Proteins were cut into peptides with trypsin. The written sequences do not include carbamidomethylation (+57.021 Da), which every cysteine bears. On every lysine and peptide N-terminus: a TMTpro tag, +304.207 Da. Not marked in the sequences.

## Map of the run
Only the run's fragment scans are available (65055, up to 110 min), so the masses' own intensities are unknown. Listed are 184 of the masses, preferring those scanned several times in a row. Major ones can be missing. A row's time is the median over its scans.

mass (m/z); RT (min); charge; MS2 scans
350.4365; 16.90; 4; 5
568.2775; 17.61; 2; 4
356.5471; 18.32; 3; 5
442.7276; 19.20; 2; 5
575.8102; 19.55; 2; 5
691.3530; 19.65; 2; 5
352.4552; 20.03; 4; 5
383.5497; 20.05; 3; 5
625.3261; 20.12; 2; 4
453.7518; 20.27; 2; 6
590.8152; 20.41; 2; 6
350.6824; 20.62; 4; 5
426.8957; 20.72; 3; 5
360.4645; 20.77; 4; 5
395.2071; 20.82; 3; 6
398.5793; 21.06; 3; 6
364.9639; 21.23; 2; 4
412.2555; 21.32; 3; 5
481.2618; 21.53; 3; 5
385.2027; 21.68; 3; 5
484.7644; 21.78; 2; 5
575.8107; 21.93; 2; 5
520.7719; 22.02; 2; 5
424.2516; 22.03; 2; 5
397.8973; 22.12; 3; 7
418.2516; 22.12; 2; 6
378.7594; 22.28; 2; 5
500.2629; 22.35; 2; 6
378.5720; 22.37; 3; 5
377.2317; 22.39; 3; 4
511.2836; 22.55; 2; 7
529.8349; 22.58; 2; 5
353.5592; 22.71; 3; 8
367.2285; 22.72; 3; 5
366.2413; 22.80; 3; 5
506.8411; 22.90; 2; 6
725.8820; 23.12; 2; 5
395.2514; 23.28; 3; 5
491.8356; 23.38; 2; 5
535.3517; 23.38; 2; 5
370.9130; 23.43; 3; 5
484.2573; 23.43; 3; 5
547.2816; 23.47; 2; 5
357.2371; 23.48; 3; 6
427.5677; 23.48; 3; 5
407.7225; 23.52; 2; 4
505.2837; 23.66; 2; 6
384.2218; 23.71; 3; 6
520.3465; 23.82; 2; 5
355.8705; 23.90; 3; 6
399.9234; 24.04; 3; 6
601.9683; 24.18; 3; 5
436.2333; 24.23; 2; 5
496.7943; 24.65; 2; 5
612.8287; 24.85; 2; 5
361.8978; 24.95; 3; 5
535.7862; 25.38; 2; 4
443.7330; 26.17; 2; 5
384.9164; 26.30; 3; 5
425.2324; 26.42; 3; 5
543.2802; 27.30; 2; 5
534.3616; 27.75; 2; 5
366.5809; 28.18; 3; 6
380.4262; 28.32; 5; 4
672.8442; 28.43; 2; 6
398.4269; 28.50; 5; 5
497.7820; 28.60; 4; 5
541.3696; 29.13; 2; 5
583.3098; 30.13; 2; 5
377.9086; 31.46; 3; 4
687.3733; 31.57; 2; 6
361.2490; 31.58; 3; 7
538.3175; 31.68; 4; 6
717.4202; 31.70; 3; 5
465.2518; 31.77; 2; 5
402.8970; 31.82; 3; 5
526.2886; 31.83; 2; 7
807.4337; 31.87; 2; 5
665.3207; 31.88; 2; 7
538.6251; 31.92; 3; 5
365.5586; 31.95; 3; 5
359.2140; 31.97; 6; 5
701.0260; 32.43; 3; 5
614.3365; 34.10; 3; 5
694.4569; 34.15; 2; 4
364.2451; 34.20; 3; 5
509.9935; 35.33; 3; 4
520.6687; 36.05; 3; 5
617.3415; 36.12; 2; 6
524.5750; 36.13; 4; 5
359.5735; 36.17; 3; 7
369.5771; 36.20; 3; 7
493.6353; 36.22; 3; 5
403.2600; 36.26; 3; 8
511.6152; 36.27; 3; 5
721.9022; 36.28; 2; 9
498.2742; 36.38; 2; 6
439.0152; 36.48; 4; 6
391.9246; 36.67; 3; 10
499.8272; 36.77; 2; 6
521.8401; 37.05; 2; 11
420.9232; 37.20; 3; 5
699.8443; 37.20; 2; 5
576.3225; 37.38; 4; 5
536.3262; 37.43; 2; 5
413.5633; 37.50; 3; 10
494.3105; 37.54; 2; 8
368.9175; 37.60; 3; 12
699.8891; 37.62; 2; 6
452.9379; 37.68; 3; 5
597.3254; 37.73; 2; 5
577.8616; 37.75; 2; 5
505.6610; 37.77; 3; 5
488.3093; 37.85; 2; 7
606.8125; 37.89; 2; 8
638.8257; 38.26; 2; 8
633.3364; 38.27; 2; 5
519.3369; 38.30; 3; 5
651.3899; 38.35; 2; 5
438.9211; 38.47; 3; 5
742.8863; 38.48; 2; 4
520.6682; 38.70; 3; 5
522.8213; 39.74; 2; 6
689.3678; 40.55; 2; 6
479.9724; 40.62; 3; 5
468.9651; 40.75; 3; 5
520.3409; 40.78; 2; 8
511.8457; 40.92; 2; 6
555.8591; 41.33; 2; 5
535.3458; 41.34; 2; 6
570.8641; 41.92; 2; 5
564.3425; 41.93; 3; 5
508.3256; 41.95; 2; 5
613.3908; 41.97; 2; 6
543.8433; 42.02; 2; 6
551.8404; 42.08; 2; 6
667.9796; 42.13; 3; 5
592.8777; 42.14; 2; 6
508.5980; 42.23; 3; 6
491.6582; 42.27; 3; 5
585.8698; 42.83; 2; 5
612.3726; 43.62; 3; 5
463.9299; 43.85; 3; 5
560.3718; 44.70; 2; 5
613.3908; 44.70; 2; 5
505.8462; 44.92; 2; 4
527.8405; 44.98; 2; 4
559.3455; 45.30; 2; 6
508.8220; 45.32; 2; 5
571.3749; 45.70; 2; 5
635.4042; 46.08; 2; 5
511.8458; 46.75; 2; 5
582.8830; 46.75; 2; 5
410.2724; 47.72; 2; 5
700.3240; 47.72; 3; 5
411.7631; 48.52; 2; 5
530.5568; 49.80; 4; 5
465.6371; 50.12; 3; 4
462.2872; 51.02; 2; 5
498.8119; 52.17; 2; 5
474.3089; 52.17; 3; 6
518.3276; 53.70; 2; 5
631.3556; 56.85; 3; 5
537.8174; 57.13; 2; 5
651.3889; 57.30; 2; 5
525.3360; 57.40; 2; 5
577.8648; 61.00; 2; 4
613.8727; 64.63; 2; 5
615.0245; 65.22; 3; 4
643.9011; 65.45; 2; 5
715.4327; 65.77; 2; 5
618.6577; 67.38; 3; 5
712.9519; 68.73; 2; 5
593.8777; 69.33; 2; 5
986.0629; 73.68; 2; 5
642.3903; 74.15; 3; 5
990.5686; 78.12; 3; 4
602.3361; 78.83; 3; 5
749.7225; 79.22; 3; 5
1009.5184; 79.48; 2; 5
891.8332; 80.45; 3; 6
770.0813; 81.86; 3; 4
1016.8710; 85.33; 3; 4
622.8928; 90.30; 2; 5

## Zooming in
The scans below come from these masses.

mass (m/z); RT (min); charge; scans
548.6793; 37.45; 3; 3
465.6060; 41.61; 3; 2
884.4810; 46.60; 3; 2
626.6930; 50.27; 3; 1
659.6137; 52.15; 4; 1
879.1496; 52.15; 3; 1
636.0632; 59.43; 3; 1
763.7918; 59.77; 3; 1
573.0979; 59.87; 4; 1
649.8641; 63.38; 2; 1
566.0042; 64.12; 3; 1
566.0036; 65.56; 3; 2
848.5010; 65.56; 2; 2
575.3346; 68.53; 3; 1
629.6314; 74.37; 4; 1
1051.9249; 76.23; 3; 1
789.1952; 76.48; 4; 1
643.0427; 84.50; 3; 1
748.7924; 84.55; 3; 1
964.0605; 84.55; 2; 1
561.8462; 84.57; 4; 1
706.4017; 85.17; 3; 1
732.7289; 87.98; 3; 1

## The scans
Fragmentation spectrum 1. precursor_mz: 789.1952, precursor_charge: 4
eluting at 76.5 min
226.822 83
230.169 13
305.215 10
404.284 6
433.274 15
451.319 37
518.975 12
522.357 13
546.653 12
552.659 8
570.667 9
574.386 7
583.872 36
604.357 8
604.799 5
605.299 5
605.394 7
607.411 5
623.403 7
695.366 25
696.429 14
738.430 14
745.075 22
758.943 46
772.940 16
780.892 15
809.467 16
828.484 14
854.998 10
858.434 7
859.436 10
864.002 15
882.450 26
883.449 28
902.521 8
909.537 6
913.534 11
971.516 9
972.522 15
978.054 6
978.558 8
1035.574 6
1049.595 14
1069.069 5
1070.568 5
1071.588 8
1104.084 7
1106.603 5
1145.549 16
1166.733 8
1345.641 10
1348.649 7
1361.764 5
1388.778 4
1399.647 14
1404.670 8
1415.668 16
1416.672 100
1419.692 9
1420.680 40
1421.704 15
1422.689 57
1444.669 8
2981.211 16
Labelled peaks: 451.319 [y1 +K], 522.357 [y2 +A], 623.403 [y3 +T], 738.430 [y4 +D], 809.467 [y5 +A], 1166.733 [b5], 583.872 [b5^2], 696.429 [b7^2 +PQ], 828.484 [b9^2 +YT], 864.002 [b10^2 +A], 913.534 [b11^2 +V], 978.054 [b12^2 +E], 605.394 [y3-18], 854.998 [b10-18^2], 305.215 [intact tag], 978.558 [b12^2 13C]
Sequence: KITSQPQYTAVENYIADTAK - almost certain
Further peaks fit a co-eluting peptide: QFDYLVNSMR, charge 2, m/z 788.91; its peaks: 695.366 [b3], 858.434 [b4], 882.450 [y7], 971.516 [b5]

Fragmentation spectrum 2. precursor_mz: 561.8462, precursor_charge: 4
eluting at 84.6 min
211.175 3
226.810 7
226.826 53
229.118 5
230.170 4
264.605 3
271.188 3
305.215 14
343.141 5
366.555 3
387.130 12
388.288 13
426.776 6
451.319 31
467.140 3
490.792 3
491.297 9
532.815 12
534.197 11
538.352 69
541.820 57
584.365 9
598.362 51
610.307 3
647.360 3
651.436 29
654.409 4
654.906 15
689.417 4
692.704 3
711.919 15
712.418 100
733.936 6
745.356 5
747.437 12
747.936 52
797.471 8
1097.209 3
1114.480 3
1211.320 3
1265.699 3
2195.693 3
Labelled peaks: 451.319 [y1 +K], 538.352 [y2 +S], 651.436 [y3 +L], 426.776 [b2^2 +KD], 491.297 [b3^2 +E], 541.820 [b4^2 +T], 598.362 [b5^2 +I], 654.906 [b6^2 +L], 712.418 [b7^2 +D], 747.936 [b8^2 +A], 797.471 [b9^2 +V], 532.815 [b4-18^2], 229.118 [int. LD], 305.215 [intact tag]
Sequence: KDETILDAVLSK - almost certain

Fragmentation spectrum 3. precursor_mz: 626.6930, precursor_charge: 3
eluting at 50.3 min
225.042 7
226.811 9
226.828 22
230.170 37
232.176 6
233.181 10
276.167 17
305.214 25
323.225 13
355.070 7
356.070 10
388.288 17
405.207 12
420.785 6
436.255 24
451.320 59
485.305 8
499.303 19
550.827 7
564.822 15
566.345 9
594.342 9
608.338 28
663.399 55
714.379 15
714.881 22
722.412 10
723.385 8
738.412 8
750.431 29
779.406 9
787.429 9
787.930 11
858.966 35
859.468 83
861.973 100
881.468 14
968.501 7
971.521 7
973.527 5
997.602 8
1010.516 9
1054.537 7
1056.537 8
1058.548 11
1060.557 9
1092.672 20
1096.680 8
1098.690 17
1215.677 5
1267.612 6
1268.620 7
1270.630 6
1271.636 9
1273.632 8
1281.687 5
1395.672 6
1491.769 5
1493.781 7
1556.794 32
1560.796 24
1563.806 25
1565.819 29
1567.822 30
Labelled peaks: 451.320 [y1 +K], 566.345 [y2 +D], 663.399 [y3 +P], 750.431 [y4 +S], 881.468 [y5 +M], 1010.516 [y6 +E], 436.255 [b1 +M], 997.602 [b3 +KE], 499.303 [b3^2], 564.822 [b4^2 +M], 1215.677 [b5 +S], 608.338 [b5^2], 714.379 [b7^2 +PD], 305.214 [intact tag], 714.881 [b7^2 13C]
Sequence: MKEMSPDK - almost certain

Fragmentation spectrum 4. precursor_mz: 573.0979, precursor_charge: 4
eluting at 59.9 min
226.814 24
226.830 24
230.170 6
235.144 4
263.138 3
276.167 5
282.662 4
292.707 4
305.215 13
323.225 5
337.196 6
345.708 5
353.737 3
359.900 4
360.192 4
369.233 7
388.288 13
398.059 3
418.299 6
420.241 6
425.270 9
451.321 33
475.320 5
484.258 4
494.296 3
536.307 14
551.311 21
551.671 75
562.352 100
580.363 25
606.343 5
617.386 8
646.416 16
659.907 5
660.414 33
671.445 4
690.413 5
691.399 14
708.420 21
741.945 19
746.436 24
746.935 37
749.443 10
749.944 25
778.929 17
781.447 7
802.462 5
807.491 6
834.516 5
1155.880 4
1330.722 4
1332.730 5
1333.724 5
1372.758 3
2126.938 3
Labelled peaks: 451.321 [y1 +K], 580.363 [y2 +E], 708.420 [y3 +Q], 807.491 [y4 +V], 418.299 [b1 +L], 691.399 [b4 +DGT], 562.352 [b5^2 +K], 660.414 [b7^2 +PV], 741.945 [b8^2 +Y], 690.413 [y3-18], 345.708 [y3-18^2], 360.192 [int. PVY], 305.215 [intact tag]
Sequence: LDGTKPVYVQEK - almost certain

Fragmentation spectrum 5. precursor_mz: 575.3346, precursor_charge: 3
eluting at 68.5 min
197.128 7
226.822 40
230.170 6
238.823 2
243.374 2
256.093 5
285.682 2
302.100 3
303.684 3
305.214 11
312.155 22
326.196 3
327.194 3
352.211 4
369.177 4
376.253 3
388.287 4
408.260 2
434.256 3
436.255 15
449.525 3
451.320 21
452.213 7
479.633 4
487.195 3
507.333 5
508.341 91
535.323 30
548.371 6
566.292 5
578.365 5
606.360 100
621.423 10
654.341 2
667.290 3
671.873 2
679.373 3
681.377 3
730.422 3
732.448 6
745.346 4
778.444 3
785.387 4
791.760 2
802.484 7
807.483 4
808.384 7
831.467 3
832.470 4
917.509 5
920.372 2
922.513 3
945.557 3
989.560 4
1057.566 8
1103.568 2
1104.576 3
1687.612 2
Labelled peaks: 451.320 [y1 +K], 508.341 [y2 +G], 621.423 [y3 +I], 807.483 [y5 +GT[Formyl]], 922.513 [y6 +D], 436.255 [b1 +M], 535.323 [b2 +V], 606.360 [b3 +A], 802.484 [b5 +PV], 917.509 [b6 +D], 1103.568 [b8 +GT[Formyl]], 732.448 [y4-18], 408.260 [a1], 507.333 [a2], 578.365 [a3], 197.128 [int. PV], 302.100 [int. DGT[Formyl]], 312.155 [int. PVD], 369.177 [int. PVDG], 305.214 [intact tag], 1104.576 [b8 13C]
Sequence: MVAPVDGT[Formyl]IGK - highly likely

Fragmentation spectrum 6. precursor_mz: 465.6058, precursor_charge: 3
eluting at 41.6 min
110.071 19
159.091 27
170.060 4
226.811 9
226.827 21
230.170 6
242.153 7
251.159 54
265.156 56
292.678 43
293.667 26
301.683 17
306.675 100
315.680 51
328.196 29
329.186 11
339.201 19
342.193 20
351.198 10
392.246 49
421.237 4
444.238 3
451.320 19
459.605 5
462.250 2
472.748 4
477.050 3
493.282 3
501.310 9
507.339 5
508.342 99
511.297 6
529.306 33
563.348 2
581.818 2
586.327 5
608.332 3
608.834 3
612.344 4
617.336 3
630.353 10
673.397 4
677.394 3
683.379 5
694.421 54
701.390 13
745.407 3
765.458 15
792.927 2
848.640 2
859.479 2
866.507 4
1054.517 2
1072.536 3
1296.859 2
Labelled peaks: 451.320 [y1 +K], 508.342 [y2 +G], 694.421 [y3 +W], 765.458 [y4 +A], 866.507 [y5 +T], 392.246 [b1 +S], 529.306 [b2 +H], 265.156 [b2^2], 630.353 [b3 +T], 315.680 [b3^2], 701.390 [b4 +A], 351.198 [b4^2], 444.238 [b5^2 +W], 472.748 [b6^2 +G], 677.394 [y3-17], 339.201 [y3-17^2], 493.282 [y6-18^2], 511.297 [b2-18], 612.344 [b3-18], 306.675 [b3-18^2], 683.379 [b4-18], 342.193 [b4-18^2], 501.310 [a2], 673.397 [a4], 459.605 [precursor-18^3], 110.071 [immonium H], 159.091 [immonium W]
Sequence: SHTAWGK - almost certain

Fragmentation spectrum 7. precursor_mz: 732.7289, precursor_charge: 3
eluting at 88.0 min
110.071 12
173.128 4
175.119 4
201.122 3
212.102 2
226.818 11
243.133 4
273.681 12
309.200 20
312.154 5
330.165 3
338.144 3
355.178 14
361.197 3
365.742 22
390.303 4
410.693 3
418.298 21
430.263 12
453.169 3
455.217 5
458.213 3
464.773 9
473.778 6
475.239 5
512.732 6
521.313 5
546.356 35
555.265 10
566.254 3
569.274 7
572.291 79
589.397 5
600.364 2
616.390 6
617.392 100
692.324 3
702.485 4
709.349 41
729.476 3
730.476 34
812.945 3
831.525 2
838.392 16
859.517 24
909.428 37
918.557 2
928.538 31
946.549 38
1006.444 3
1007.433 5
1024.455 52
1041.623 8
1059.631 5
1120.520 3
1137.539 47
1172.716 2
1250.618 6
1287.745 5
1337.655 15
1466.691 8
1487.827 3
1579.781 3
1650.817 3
Labelled peaks: 175.119 [y1 +R], 361.197 [y2 +W], 475.239 [y3 +N], 572.291 [y4 +P], 709.349 [y5 +H], 355.178 [y5^2], 838.392 [y6 +E], 909.428 [y7 +A], 455.217 [y7^2], 1024.455 [y8 +D], 512.732 [y8^2], 1137.539 [y9 +L], 569.274 [y9^2], 1250.618 [y10 +I], 1337.655 [y11 +S], 1466.691 [y12 +E], 1579.781 [y13 +L], 1650.817 [y14 +A], 418.298 [b1 +I], 546.356 [b2 +Q], 617.392 [b3 +A], 730.476 [b4 +L], 859.517 [b5 +E], 946.549 [b6 +S], 1059.631 [b7 +I], 1172.716 [b8 +L], 1287.745 [b9 +D], 1487.827 [b11 +AE], 812.945 [b12^2 +H], 458.213 [y3-17], 555.265 [y4-17], 692.324 [y5-17], 410.693 [y6-18^2], 1006.444 [y8-18], 1007.433 [y8-17], 1120.520 [y9-17], 600.364 [b3-17], 928.538 [b6-18], 1041.623 [b7-18], 390.303 [a1], 589.397 [a3], 702.485 [a4], 831.525 [a5], 918.557 [a6], 173.128 [int. SI-28], 201.122 [int. SI], 212.102 [int. PN], 243.133 [int. LE], 312.154 [int. LES-18], 330.165 [int. LES], 338.144 [int. AEH], 453.169 [int. DAEH], 110.071 [immonium H]
Sequence: IQALESILDAEHPNWR - almost certain

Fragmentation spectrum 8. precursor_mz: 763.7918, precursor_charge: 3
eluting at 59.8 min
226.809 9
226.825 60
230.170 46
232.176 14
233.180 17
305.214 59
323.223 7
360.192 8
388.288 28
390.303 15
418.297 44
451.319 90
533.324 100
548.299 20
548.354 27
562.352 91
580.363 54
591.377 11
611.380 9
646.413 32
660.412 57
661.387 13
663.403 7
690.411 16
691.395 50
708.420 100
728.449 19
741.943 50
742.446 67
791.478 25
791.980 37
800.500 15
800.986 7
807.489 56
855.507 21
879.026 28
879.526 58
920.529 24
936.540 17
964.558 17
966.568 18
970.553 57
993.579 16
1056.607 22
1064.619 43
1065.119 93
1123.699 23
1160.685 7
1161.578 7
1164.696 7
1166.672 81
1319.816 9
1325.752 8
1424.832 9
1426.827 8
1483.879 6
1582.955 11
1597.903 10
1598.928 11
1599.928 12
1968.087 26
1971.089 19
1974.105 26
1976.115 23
The same neutral mass as scan 4, in a different charge state and at about the same time. The peaks in common include scan 4's b4, b5^2, b7^2, b8^2, y1, y2, y3 and y4.
Labelled peaks: 451.319 [y1 +K], 580.363 [y2 +E], 708.420 [y3 +Q], 807.489 [y4 +V], 970.553 [y5 +Y], 1166.672 [y7 +PV], 879.026 [y10^2 +GTK], 936.540 [y11^2 +D], 418.297 [b1 +L], 533.324 [b2 +D], 691.395 [b4 +GT], 1123.699 [b5 +K], 562.352 [b5^2], 1319.816 [b7 +PV], 660.412 [b7^2], 741.943 [b8^2 +Y], 791.478 [b9^2 +V], 855.507 [b10^2 +Q], 690.411 [y3-18], 390.303 [a1], 663.403 [a4], 360.192 [int. PVY], 591.377 [int. GTK], 305.214 [intact tag], 742.446 [b8^2 13C], 791.980 [b9^2 13C], 879.526 [y10^2 13C]
Sequence: LDGTKPVYVQEK - almost certain

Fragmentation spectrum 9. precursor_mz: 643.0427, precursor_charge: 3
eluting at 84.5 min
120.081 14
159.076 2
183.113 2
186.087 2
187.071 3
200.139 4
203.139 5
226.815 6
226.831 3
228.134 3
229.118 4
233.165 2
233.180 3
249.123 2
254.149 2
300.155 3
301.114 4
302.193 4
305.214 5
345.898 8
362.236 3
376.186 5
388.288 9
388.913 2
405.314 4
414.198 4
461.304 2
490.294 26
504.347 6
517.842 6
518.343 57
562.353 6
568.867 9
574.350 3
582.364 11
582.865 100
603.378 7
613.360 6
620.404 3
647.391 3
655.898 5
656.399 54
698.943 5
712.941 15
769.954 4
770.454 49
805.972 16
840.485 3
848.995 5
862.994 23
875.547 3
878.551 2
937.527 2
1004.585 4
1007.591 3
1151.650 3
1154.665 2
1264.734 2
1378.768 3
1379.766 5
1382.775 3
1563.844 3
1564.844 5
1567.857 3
Labelled peaks: 203.139 [y2 +LA], 362.236 [b1 +G], 490.294 [b2 +Q], 603.378 [b3 +L], 518.343 [b4^2 +K], 582.865 [b5^2 +E], 656.399 [b6^2 +F], 712.941 [b7^2 +L], 770.454 [b8^2 +D], 805.972 [b9^2 +A], 862.994 [b10^2 +N], 300.155 [y3-17], 574.350 [b5-17^2], 647.391 [b6-18^2], 159.076 [int. DA-28], 186.087 [int. AN], 187.071 [int. DA], 200.139 [int. NL-28], 228.134 [int. NL], 229.118 [int. LD], 301.114 [int. DAN], 376.186 [int. FLD], 414.198 [int. LDAN], 562.353 [int. KE], 120.081 [immonium F], 305.214 [intact tag]
Sequence: GQLKEFLDANLA - almost certain

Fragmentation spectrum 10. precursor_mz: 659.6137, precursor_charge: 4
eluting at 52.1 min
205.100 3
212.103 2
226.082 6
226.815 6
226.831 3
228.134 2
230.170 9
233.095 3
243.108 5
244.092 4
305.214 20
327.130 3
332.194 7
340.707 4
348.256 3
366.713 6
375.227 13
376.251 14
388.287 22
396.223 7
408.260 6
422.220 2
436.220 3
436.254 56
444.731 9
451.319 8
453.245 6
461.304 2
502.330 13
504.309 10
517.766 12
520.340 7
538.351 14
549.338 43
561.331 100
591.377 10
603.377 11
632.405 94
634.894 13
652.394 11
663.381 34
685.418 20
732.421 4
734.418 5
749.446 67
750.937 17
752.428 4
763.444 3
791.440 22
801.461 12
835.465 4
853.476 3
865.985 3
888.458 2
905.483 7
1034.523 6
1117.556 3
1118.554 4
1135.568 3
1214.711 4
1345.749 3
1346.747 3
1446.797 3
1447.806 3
Labelled peaks: 451.319 [y1 +K], 538.351 [y2 +S], 652.394 [y3 +N], 749.446 [y4 +P], 375.227 [y4^2], 591.377 [y5^2 +K], 634.894 [y6^2 +S], 685.418 [y7^2 +T], 750.937 [y8^2 +M], 801.461 [y9^2 +T], 865.985 [y10^2 +E], 436.254 [b1 +M], 549.338 [b2 +I], 663.381 [b3 +N], 791.440 [b4 +Q], 905.483 [b5 +N], 1034.523 [b6 +E], 1135.568 [b7 +T], 520.340 [y2-18], 732.421 [y4-17], 366.713 [y4-17^2], 888.458 [b5-17], 1117.556 [b7-18], 1118.554 [b7-17], 408.260 [a1], 763.444 [a4], 205.100 [int. TM-28], 212.103 [int. PN], 226.082 [int. NE-18], 228.134 [int. IN], 233.095 [int. TM], 243.108 [int. NQ], 244.092 [int. NE], 752.428 [int. MTSK], 305.214 [intact tag]
Sequence: MINQNETMTSKPNSK - almost certain

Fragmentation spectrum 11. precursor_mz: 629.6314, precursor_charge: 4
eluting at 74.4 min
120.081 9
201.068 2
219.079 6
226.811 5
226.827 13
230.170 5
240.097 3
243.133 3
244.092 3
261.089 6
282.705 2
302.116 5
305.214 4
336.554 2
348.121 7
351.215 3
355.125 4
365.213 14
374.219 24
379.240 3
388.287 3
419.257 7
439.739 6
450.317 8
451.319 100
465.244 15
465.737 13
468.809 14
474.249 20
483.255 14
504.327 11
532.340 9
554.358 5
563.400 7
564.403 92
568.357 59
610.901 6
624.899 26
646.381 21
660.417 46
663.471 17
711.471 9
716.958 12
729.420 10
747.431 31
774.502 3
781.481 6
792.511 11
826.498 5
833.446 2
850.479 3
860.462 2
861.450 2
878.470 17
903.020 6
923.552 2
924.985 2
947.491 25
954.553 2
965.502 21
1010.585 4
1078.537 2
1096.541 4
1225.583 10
Labelled peaks: 451.319 [y1 +K], 564.403 [y2 +I], 282.705 [y2^2], 711.471 [y3 +F], 826.498 [y4 +D], 954.553 [y5 +Q], 468.809 [b3^2 +KAQ], 504.327 [b4^2 +A], 568.357 [b5^2 +Q], 624.899 [b6^2 +I], 660.417 [b7^2 +A], 716.958 [b8^2 +L], 781.481 [b9^2 +E], 903.020 [b11^2 +QD], 243.133 [int. LE], 244.092 [int. QD], 120.081 [immonium F], 305.214 [intact tag]
Sequence: KAQAQIALEQDFIK - almost certain
Further peaks fit a co-eluting peptide: NLNTMSMEVIK, charge 3, m/z 630.02; its peaks: 532.340 [b2], 646.381 [b3], 663.471 [y3], 747.431 [b4], 792.511 [y4], 878.470 [b5], 923.552 [y5], 965.502 [b6], 1010.585 [y6], 1096.541 [b7], 1225.583 [b8]

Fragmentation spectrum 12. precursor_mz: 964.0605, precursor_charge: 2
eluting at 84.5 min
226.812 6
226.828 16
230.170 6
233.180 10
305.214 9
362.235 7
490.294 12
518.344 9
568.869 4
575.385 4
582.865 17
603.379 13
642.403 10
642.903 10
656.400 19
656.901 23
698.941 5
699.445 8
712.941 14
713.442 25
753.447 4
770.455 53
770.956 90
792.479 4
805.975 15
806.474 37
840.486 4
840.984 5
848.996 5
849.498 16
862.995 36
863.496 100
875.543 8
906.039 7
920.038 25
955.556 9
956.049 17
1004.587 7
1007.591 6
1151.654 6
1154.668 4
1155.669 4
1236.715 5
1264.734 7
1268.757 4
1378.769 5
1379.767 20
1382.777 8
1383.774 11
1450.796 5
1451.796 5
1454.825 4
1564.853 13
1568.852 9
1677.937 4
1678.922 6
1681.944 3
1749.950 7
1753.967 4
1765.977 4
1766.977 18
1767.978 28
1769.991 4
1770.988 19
The same neutral mass as scan 9, at another charge and at about the same time. Shared peaks include that scan's b1, b2, b3, b6^2, b7^2, b8^2, b9^2 and b10^2.
Labelled peaks: 362.235 [b1 +G], 490.294 [b2 +Q], 603.379 [b3 +L], 656.400 [b6^2 +KEF], 712.941 [b7^2 +L], 770.455 [b8^2 +D], 805.975 [b9^2 +A], 862.995 [b10^2 +N], 575.385 [a3], 955.556 [precursor-17^2], 305.214 [intact tag], 656.901 [b6^2 13C], 770.956 [b8^2 13C], 956.049 [precursor-17^2 13C]
Sequence: GQLKEFLDANLA - almost certain

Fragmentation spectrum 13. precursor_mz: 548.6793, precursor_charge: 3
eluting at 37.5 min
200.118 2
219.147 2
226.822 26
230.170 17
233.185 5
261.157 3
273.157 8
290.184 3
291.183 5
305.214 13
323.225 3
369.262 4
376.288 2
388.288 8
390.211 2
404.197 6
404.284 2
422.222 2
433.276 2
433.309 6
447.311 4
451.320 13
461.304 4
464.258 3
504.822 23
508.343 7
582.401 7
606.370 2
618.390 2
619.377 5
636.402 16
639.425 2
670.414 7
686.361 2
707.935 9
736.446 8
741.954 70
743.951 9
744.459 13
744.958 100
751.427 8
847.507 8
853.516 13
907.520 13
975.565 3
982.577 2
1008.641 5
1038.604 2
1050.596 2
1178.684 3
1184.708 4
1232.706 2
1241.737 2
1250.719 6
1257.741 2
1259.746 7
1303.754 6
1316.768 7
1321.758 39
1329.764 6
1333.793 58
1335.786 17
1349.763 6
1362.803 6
Labelled peaks: 636.402 [y3 +NKA], 751.427 [y4 +D], 447.311 [b3^2 +GKV], 1008.641 [b4 +D], 504.822 [b4^2], 618.390 [y3-18], 619.377 [y3-17], 305.214 [intact tag]
Sequence: GKVDNKA - more likely than not

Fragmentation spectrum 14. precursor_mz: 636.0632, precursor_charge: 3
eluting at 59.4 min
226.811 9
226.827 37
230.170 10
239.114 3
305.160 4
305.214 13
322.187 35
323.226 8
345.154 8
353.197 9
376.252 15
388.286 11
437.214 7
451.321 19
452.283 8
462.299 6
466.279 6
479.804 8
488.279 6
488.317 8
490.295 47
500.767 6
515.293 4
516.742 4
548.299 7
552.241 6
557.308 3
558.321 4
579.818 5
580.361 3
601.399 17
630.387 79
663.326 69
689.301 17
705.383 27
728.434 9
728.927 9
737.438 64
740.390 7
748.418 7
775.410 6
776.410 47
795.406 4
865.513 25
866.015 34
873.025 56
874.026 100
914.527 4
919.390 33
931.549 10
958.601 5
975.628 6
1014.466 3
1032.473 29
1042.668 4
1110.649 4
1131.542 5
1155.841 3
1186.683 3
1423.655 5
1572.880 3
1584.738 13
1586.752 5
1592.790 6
Labelled peaks: 451.321 [y1 +K], 975.628 [y6], 488.317 [y6^2], 601.399 [y8^2 +LI], 705.383 [b3 +RED], 353.197 [b3^2], 931.549 [b5 +LI], 466.279 [b5^2], 558.321 [b7^2 +PS], 1186.683 [b8 +A], 728.434 [b10^2 +LR], 958.601 [y6-17], 479.804 [y6-17^2], 914.527 [b5-17], 630.387 [precursor-17^3], 305.214 [intact tag]
Sequence: REDLIPSALRK - highly likely
Further peaks fit a co-eluting peptide: GGEDLVLTEHDDFR, charge 3, m/z 636.32; its peaks: 322.187 [y2], 437.214 [y3], 548.299 [b3], 552.241 [y4], 663.326 [b4], 689.301 [y5], 776.410 [b5], 919.390 [y7], 1032.473 [y8], 1131.542 [y9]

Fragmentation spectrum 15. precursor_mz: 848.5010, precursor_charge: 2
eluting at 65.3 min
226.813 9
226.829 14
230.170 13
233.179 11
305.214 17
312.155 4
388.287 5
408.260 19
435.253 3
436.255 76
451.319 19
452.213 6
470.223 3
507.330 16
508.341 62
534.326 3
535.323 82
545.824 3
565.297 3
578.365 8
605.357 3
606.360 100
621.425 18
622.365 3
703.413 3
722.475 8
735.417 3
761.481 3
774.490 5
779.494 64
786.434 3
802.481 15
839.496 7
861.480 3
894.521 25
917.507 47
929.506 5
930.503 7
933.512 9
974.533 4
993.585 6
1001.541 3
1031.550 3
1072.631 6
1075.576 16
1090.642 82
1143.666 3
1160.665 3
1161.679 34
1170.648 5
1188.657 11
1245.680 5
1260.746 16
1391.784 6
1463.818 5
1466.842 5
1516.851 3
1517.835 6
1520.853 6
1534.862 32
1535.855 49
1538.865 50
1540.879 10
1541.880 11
Compared with scan 5, this peptide measures about 27.99 Da lighter. Shared peaks include scan 5's b1, b2, b3, b5, b6, y1, y2 and y3. Moved by the same mass: that scan's b8 to 1075.576, y5 to 779.494, y6 to 894.521.
Labelled peaks: 451.319 [y1 +K], 508.341 [y2 +G], 621.425 [y3 +I], 722.475 [y4 +T], 779.494 [y5 +G], 894.521 [y6 +D], 993.585 [y7 +V], 1090.642 [y8 +P], 545.824 [y8^2], 1161.679 [y9 +A], 1260.746 [y10 +V], 436.255 [b1 +M], 535.323 [b2 +V], 606.360 [b3 +A], 703.413 [b4 +P], 802.481 [b5 +V], 917.507 [b6 +D], 974.533 [b7 +G], 1075.576 [b8 +T], 1188.657 [b9 +I], 1245.680 [b10 +G], 761.481 [y5-18], 1072.631 [y8-18], 1143.666 [y9-18], 622.365 [y10-17^2], 1170.648 [b9-18], 408.260 [a1], 507.330 [a2], 578.365 [a3], 774.490 [a5], 1160.665 [a9], 839.496 [precursor-18^2], 312.155 [int. PVD], 470.223 [int. PVDGT], 305.214 [intact tag]
Sequence: MVAPVDGTIGK - almost certain

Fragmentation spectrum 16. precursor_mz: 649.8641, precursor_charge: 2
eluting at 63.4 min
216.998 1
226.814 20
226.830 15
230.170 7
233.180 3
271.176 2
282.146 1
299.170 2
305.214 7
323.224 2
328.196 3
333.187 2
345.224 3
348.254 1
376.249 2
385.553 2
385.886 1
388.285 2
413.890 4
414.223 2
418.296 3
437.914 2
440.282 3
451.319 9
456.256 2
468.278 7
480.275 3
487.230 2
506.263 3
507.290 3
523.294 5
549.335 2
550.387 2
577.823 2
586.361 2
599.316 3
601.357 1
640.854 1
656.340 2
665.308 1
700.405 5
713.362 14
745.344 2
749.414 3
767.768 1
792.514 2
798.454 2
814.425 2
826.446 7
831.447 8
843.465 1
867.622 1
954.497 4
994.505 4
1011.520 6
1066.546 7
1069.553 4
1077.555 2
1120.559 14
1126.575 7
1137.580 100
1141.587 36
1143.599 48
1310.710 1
Labelled peaks: 345.224 [y3 +GLR], 586.361 [y5 +LQ], 700.405 [y7 +GG], 831.447 [y8 +M], 468.278 [b1 +Y], 599.316 [b2 +M], 656.340 [b3 +G], 713.362 [b4 +G], 826.446 [b5 +L], 954.497 [b6 +Q], 1011.520 [b7 +G], 271.176 [y2-17], 328.196 [y3-17], 456.256 [y4-17], 814.425 [y8-17], 994.505 [b7-17], 440.282 [a1], 640.854 [precursor-18^2], 305.214 [intact tag]
Sequence: YMGGLQGLR - almost certain

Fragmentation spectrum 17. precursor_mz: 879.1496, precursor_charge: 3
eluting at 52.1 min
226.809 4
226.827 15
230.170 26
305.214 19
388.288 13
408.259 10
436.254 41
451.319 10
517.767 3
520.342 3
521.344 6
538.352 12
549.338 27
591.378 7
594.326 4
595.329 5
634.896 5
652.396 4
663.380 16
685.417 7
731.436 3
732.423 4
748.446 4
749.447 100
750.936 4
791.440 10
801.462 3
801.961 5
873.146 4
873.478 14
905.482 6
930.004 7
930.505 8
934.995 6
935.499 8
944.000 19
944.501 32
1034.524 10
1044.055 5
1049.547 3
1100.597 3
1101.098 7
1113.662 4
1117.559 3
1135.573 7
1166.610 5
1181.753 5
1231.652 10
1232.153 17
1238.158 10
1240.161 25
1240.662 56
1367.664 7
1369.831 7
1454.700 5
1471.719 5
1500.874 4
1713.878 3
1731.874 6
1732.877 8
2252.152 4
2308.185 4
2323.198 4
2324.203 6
The same neutral mass as scan 10, at another charge and at about the same time. Shared peaks include that scan's y2, y3, y4, y5^2, y6^2, y7^2, y8^2 and y9^2.
Labelled peaks: 451.319 [y1 +K], 538.352 [y2 +S], 652.396 [y3 +N], 749.447 [y4 +P], 1181.753 [y5 +K], 591.378 [y5^2], 634.896 [y6^2 +S], 1369.831 [y7 +T], 685.417 [y7^2], 1500.874 [y8 +M], 750.936 [y8^2], 801.462 [y9^2 +T], 1044.055 [y13^2], 1100.597 [y14^2 +I], 436.254 [b1 +M], 549.338 [b2 +I], 663.380 [b3 +N], 791.440 [b4 +Q], 905.482 [b5 +N], 1034.524 [b6 +E], 1135.573 [b7 +T], 1367.664 [b9 +MT], 1454.700 [b10 +S], 944.000 [b11^2 +K], 1049.547 [b13^2 +PN], 520.342 [y2-18], 731.436 [y4-18], 732.423 [y4-17], 1117.559 [b7-18], 934.995 [b11-18^2], 408.259 [a1], 521.344 [a2], 873.146 [precursor-18^3], 873.478 [precursor-17^3], 305.214 [intact tag], 801.961 [y9^2 13C], 935.499 [b11-18^2 13C], 944.501 [b11^2 13C], 1101.098 [y14^2 13C]
Sequence: MINQNETMTSKPNSK - almost certain

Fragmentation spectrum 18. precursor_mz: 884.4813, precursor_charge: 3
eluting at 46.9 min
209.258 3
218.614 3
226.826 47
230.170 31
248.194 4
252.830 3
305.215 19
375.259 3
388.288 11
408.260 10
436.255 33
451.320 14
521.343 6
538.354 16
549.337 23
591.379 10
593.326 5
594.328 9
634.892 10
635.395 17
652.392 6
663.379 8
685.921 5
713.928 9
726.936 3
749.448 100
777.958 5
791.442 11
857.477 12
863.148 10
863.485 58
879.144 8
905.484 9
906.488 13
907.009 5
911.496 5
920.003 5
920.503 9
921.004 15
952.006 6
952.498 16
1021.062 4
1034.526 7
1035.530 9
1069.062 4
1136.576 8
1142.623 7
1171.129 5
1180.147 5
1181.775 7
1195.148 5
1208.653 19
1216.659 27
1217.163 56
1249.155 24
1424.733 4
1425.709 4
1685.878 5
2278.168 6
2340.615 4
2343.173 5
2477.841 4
Against scan 17, this peptide measures about 16.00 Da heavier. Recurring here: that scan's b5, b6, y1, y2, y3, y4, y5^2 and y6^2. Moved by the same mass, divided by the ion's charge: that scan's b11^2 to 952.006.
Labelled peaks: 451.320 [y1 +K], 538.354 [y2 +S], 652.392 [y3 +N], 749.448 [y4 +P], 591.379 [y5^2 +K], 634.892 [y6^2 +S], 436.255 [b1 +M], 549.337 [b2 +I], 663.379 [b3 +N], 791.442 [b4 +Q], 905.484 [b5 +N], 1034.526 [b6 +E], 952.006 [b11^2], 408.260 [a1], 521.343 [a2], 635.395 [a3], 863.148 [precursor-64^3], 305.215 [intact tag], 1035.530 [b6 13C]
Sequence: MINQNETM[Oxidation]TSKPNSK - almost certain

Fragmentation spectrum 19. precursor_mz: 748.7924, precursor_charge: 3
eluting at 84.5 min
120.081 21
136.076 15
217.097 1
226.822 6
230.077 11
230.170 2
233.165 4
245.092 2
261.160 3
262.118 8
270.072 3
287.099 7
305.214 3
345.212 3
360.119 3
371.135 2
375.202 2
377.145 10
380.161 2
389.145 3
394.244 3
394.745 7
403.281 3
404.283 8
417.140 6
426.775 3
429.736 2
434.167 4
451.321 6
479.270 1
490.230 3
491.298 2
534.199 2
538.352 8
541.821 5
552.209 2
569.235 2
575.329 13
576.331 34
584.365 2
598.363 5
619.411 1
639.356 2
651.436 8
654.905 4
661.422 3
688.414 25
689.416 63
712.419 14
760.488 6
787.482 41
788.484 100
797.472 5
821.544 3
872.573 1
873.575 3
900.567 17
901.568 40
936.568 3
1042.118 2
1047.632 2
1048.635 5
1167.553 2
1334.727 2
Same neutral mass as scan 2, at another charge and at about the same time. Shared peaks include scan 2's b4^2, b5^2, b6^2, b7^2, b9^2, y1, y2 and y3.
Labelled peaks: 451.321 [y1 +K], 538.352 [y2 +S], 651.436 [y3 +L], 821.544 [y5 +AV], 936.568 [y6 +D], 426.775 [b2^2 +KD], 491.298 [b3^2 +E], 541.821 [b4^2 +T], 598.363 [b5^2 +I], 654.905 [b6^2 +L], 712.419 [b7^2 +D], 797.472 [b9^2 +AV], 305.214 [intact tag]
Sequence: KDETILDAVLSK - almost certain

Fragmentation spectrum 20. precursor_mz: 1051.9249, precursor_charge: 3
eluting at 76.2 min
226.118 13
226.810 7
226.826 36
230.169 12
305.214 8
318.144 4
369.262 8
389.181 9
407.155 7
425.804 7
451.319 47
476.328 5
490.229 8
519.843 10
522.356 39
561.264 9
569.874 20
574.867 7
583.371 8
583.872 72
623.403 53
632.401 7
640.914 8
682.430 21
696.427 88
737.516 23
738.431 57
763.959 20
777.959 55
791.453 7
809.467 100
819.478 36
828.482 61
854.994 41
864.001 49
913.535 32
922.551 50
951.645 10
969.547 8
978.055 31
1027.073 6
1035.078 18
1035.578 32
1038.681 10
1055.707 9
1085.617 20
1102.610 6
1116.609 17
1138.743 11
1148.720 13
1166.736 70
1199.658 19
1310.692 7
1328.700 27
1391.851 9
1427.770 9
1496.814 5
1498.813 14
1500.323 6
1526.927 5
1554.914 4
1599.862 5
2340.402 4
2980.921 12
Same neutral mass as scan 1, in a different charge state and at about the same time. Recurring here: scan 1's b10^2, b11^2, b12^2, y1, y2, y3, y4 and y5.
Labelled peaks: 451.319 [y1 +K], 522.356 [y2 +A], 623.403 [y3 +T], 738.431 [y4 +D], 809.467 [y5 +A], 922.551 [y6 +I], 1085.617 [y7 +Y], 1199.658 [y8 +N], 1328.700 [y9 +E], 1427.770 [y10 +V], 1498.813 [y11 +A], 1599.862 [y12 +T], 737.516 [b1 +K], 369.262 [b1^2], 425.804 [b2^2 +I], 951.645 [b3 +T], 476.328 [b3^2], 1038.681 [b4 +S], 519.843 [b4^2], 1166.736 [b5 +Q], 583.872 [b5^2], 632.401 [b6^2 +P], 1391.851 [b7 +Q], 696.427 [b7^2], 1554.914 [b8 +Y], 777.959 [b8^2], 828.482 [b9^2 +T], 864.001 [b10^2 +A], 913.535 [b11^2 +V], 978.055 [b12^2 +E], 1035.078 [b13^2 +N], 1116.609 [b14^2 +Y], 791.453 [y5-18], 1310.692 [y9-18], 1148.720 [b5-18], 574.867 [b5-18^2], 819.478 [b9-18^2], 854.994 [b10-18^2], 969.547 [b12-17^2], 1138.743 [a5], 226.118 [int. QP], 389.181 [int. PQY], 407.155 [int. ENY], 490.229 [int. PQYT], 561.264 [int. PQYTA], 305.214 [intact tag], 1035.578 [b13^2 13C]
Sequence: KITSQPQYTAVENYIADTAK - almost certain

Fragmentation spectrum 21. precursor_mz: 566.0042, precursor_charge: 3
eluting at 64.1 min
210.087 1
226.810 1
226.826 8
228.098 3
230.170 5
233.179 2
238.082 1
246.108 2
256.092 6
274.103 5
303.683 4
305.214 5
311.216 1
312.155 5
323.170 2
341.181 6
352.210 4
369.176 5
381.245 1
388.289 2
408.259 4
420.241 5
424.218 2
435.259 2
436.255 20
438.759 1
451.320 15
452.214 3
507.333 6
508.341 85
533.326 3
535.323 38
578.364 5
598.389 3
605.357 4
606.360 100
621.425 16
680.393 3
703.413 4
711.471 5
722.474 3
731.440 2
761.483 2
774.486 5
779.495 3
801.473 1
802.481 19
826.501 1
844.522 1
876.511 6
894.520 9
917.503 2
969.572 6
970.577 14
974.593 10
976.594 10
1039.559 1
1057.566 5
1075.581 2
Same neutral mass as scan 15, at another charge. The peaks in common include that scan's b6, b8, y1, y2, y3, y4, y5 and y6.
Labelled peaks: 451.320 [y1 +K], 508.341 [y2 +G], 621.425 [y3 +I], 311.216 [y3^2], 722.474 [y4 +T], 779.495 [y5 +G], 894.520 [y6 +D], 436.255 [b1 +M], 535.323 [b2 +V], 606.360 [b3 +A], 703.413 [b4 +P], 802.481 [b5 +V], 917.503 [b6 +D], 1075.581 [b8 +GT], 761.483 [y5-18], 381.245 [y5-18^2], 876.511 [y6-18], 438.759 [y6-18^2], 1057.566 [b8-18], 408.259 [a1], 507.333 [a2], 578.364 [a3], 774.486 [a5], 256.092 [int. DGT-18], 274.103 [int. DGT], 312.155 [int. PVD], 369.176 [int. PVDG], 305.214 [intact tag]
Sequence: MVAPVDGTIGK - almost certain

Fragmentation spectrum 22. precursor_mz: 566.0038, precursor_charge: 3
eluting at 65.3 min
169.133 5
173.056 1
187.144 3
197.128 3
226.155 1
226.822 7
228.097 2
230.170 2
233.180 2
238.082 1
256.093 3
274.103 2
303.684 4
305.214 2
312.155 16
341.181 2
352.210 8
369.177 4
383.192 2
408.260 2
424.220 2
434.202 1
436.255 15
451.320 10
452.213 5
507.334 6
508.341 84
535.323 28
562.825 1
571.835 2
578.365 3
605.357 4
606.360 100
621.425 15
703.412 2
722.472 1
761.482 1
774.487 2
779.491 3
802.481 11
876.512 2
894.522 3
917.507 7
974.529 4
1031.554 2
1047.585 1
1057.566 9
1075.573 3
The same precursor as scan 21. The peaks in common include scan 21's b6, b8, y1, y2, y3, y4, y5 and y6.
Labelled peaks: 451.320 [y1 +K], 508.341 [y2 +G], 621.425 [y3 +I], 722.472 [y4 +T], 779.491 [y5 +G], 894.522 [y6 +D], 436.255 [b1 +M], 535.323 [b2 +V], 606.360 [b3 +A], 703.412 [b4 +P], 802.481 [b5 +V], 917.507 [b6 +D], 974.529 [b7 +G], 1075.573 [b8 +T], 761.482 [y5-18], 876.512 [y6-18], 1057.566 [b8-18], 408.260 [a1], 578.365 [a3], 774.487 [a5], 1047.585 [a8], 169.133 [int. PV-28], 173.056 [int. DG], 197.128 [int. PV], 256.093 [int. DGT-18], 274.103 [int. DGT], 312.155 [int. PVD], 369.177 [int. PVDG], 383.192 [int. APVD], 305.214 [intact tag]
Sequence: MVAPVDGTIGK - almost certain

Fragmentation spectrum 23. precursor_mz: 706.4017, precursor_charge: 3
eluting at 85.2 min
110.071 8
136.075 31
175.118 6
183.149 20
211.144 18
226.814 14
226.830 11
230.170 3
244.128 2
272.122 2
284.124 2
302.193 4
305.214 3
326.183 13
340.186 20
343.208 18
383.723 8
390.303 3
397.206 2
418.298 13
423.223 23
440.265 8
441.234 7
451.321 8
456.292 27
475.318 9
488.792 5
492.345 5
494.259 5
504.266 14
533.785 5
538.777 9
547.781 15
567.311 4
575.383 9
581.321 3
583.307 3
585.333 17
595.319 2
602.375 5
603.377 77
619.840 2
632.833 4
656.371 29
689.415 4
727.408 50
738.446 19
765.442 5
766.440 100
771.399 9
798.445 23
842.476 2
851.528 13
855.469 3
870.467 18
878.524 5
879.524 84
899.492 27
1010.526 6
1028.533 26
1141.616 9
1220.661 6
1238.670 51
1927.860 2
Labelled peaks: 175.118 [y1 +R], 343.208 [y3 +PA], 456.292 [y4 +I], 585.333 [y5 +E], 656.371 [y6 +A], 727.408 [y7 +A], 798.445 [y8 +A], 899.492 [y9 +T], 1028.533 [y10 +E], 1141.616 [y11 +L], 1238.670 [y12 +P], 619.840 [y12^2], 418.298 [b1 +L], 475.318 [b2 +G], 603.377 [b3 +Q], 766.440 [b4 +Y], 879.524 [b5 +L], 326.183 [y3-17], 1010.526 [y10-18], 1220.661 [y12-18], 390.303 [a1], 575.383 [a3], 738.446 [a4], 851.528 [a5], 183.149 [int. LP-28], 211.144 [int. LP], 244.128 [int. TAA], 272.122 [int. AAE], 340.186 [int. PLE], 441.234 [int. PLET], 583.307 [int. PLETAA], 136.075 [immonium Y], 305.214 [intact tag]
Sequence: LGQYLPLETAAAEIPAR - almost certain

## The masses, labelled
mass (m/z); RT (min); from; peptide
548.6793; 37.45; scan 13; GKVDNKA (uncertain)
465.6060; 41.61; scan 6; SHTAWGK
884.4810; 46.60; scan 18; MINQNETM[Oxidation]TSKPNSK
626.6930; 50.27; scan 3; MKEMSPDK
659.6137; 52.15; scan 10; MINQNETMTSKPNSK
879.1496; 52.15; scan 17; MINQNETMTSKPNSK
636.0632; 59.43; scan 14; REDLIPSALRK
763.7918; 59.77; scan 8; LDGTKPVYVQEK
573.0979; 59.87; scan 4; LDGTKPVYVQEK
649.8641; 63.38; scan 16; YMGGLQGLR
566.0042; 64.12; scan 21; MVAPVDGTIGK
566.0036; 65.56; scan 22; MVAPVDGTIGK
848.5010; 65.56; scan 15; MVAPVDGTIGK
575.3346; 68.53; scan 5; MVAPVDGT[Formyl]IGK
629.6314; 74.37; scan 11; KAQAQIALEQDFIK
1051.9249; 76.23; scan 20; KITSQPQYTAVENYIADTAK
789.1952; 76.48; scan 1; KITSQPQYTAVENYIADTAK
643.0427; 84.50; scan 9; GQLKEFLDANLA
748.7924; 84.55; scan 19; KDETILDAVLSK
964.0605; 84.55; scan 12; GQLKEFLDANLA
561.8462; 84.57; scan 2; KDETILDAVLSK
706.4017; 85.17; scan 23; LGQYLPLETAAAEIPAR
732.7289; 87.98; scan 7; IQALESILDAEHPNWR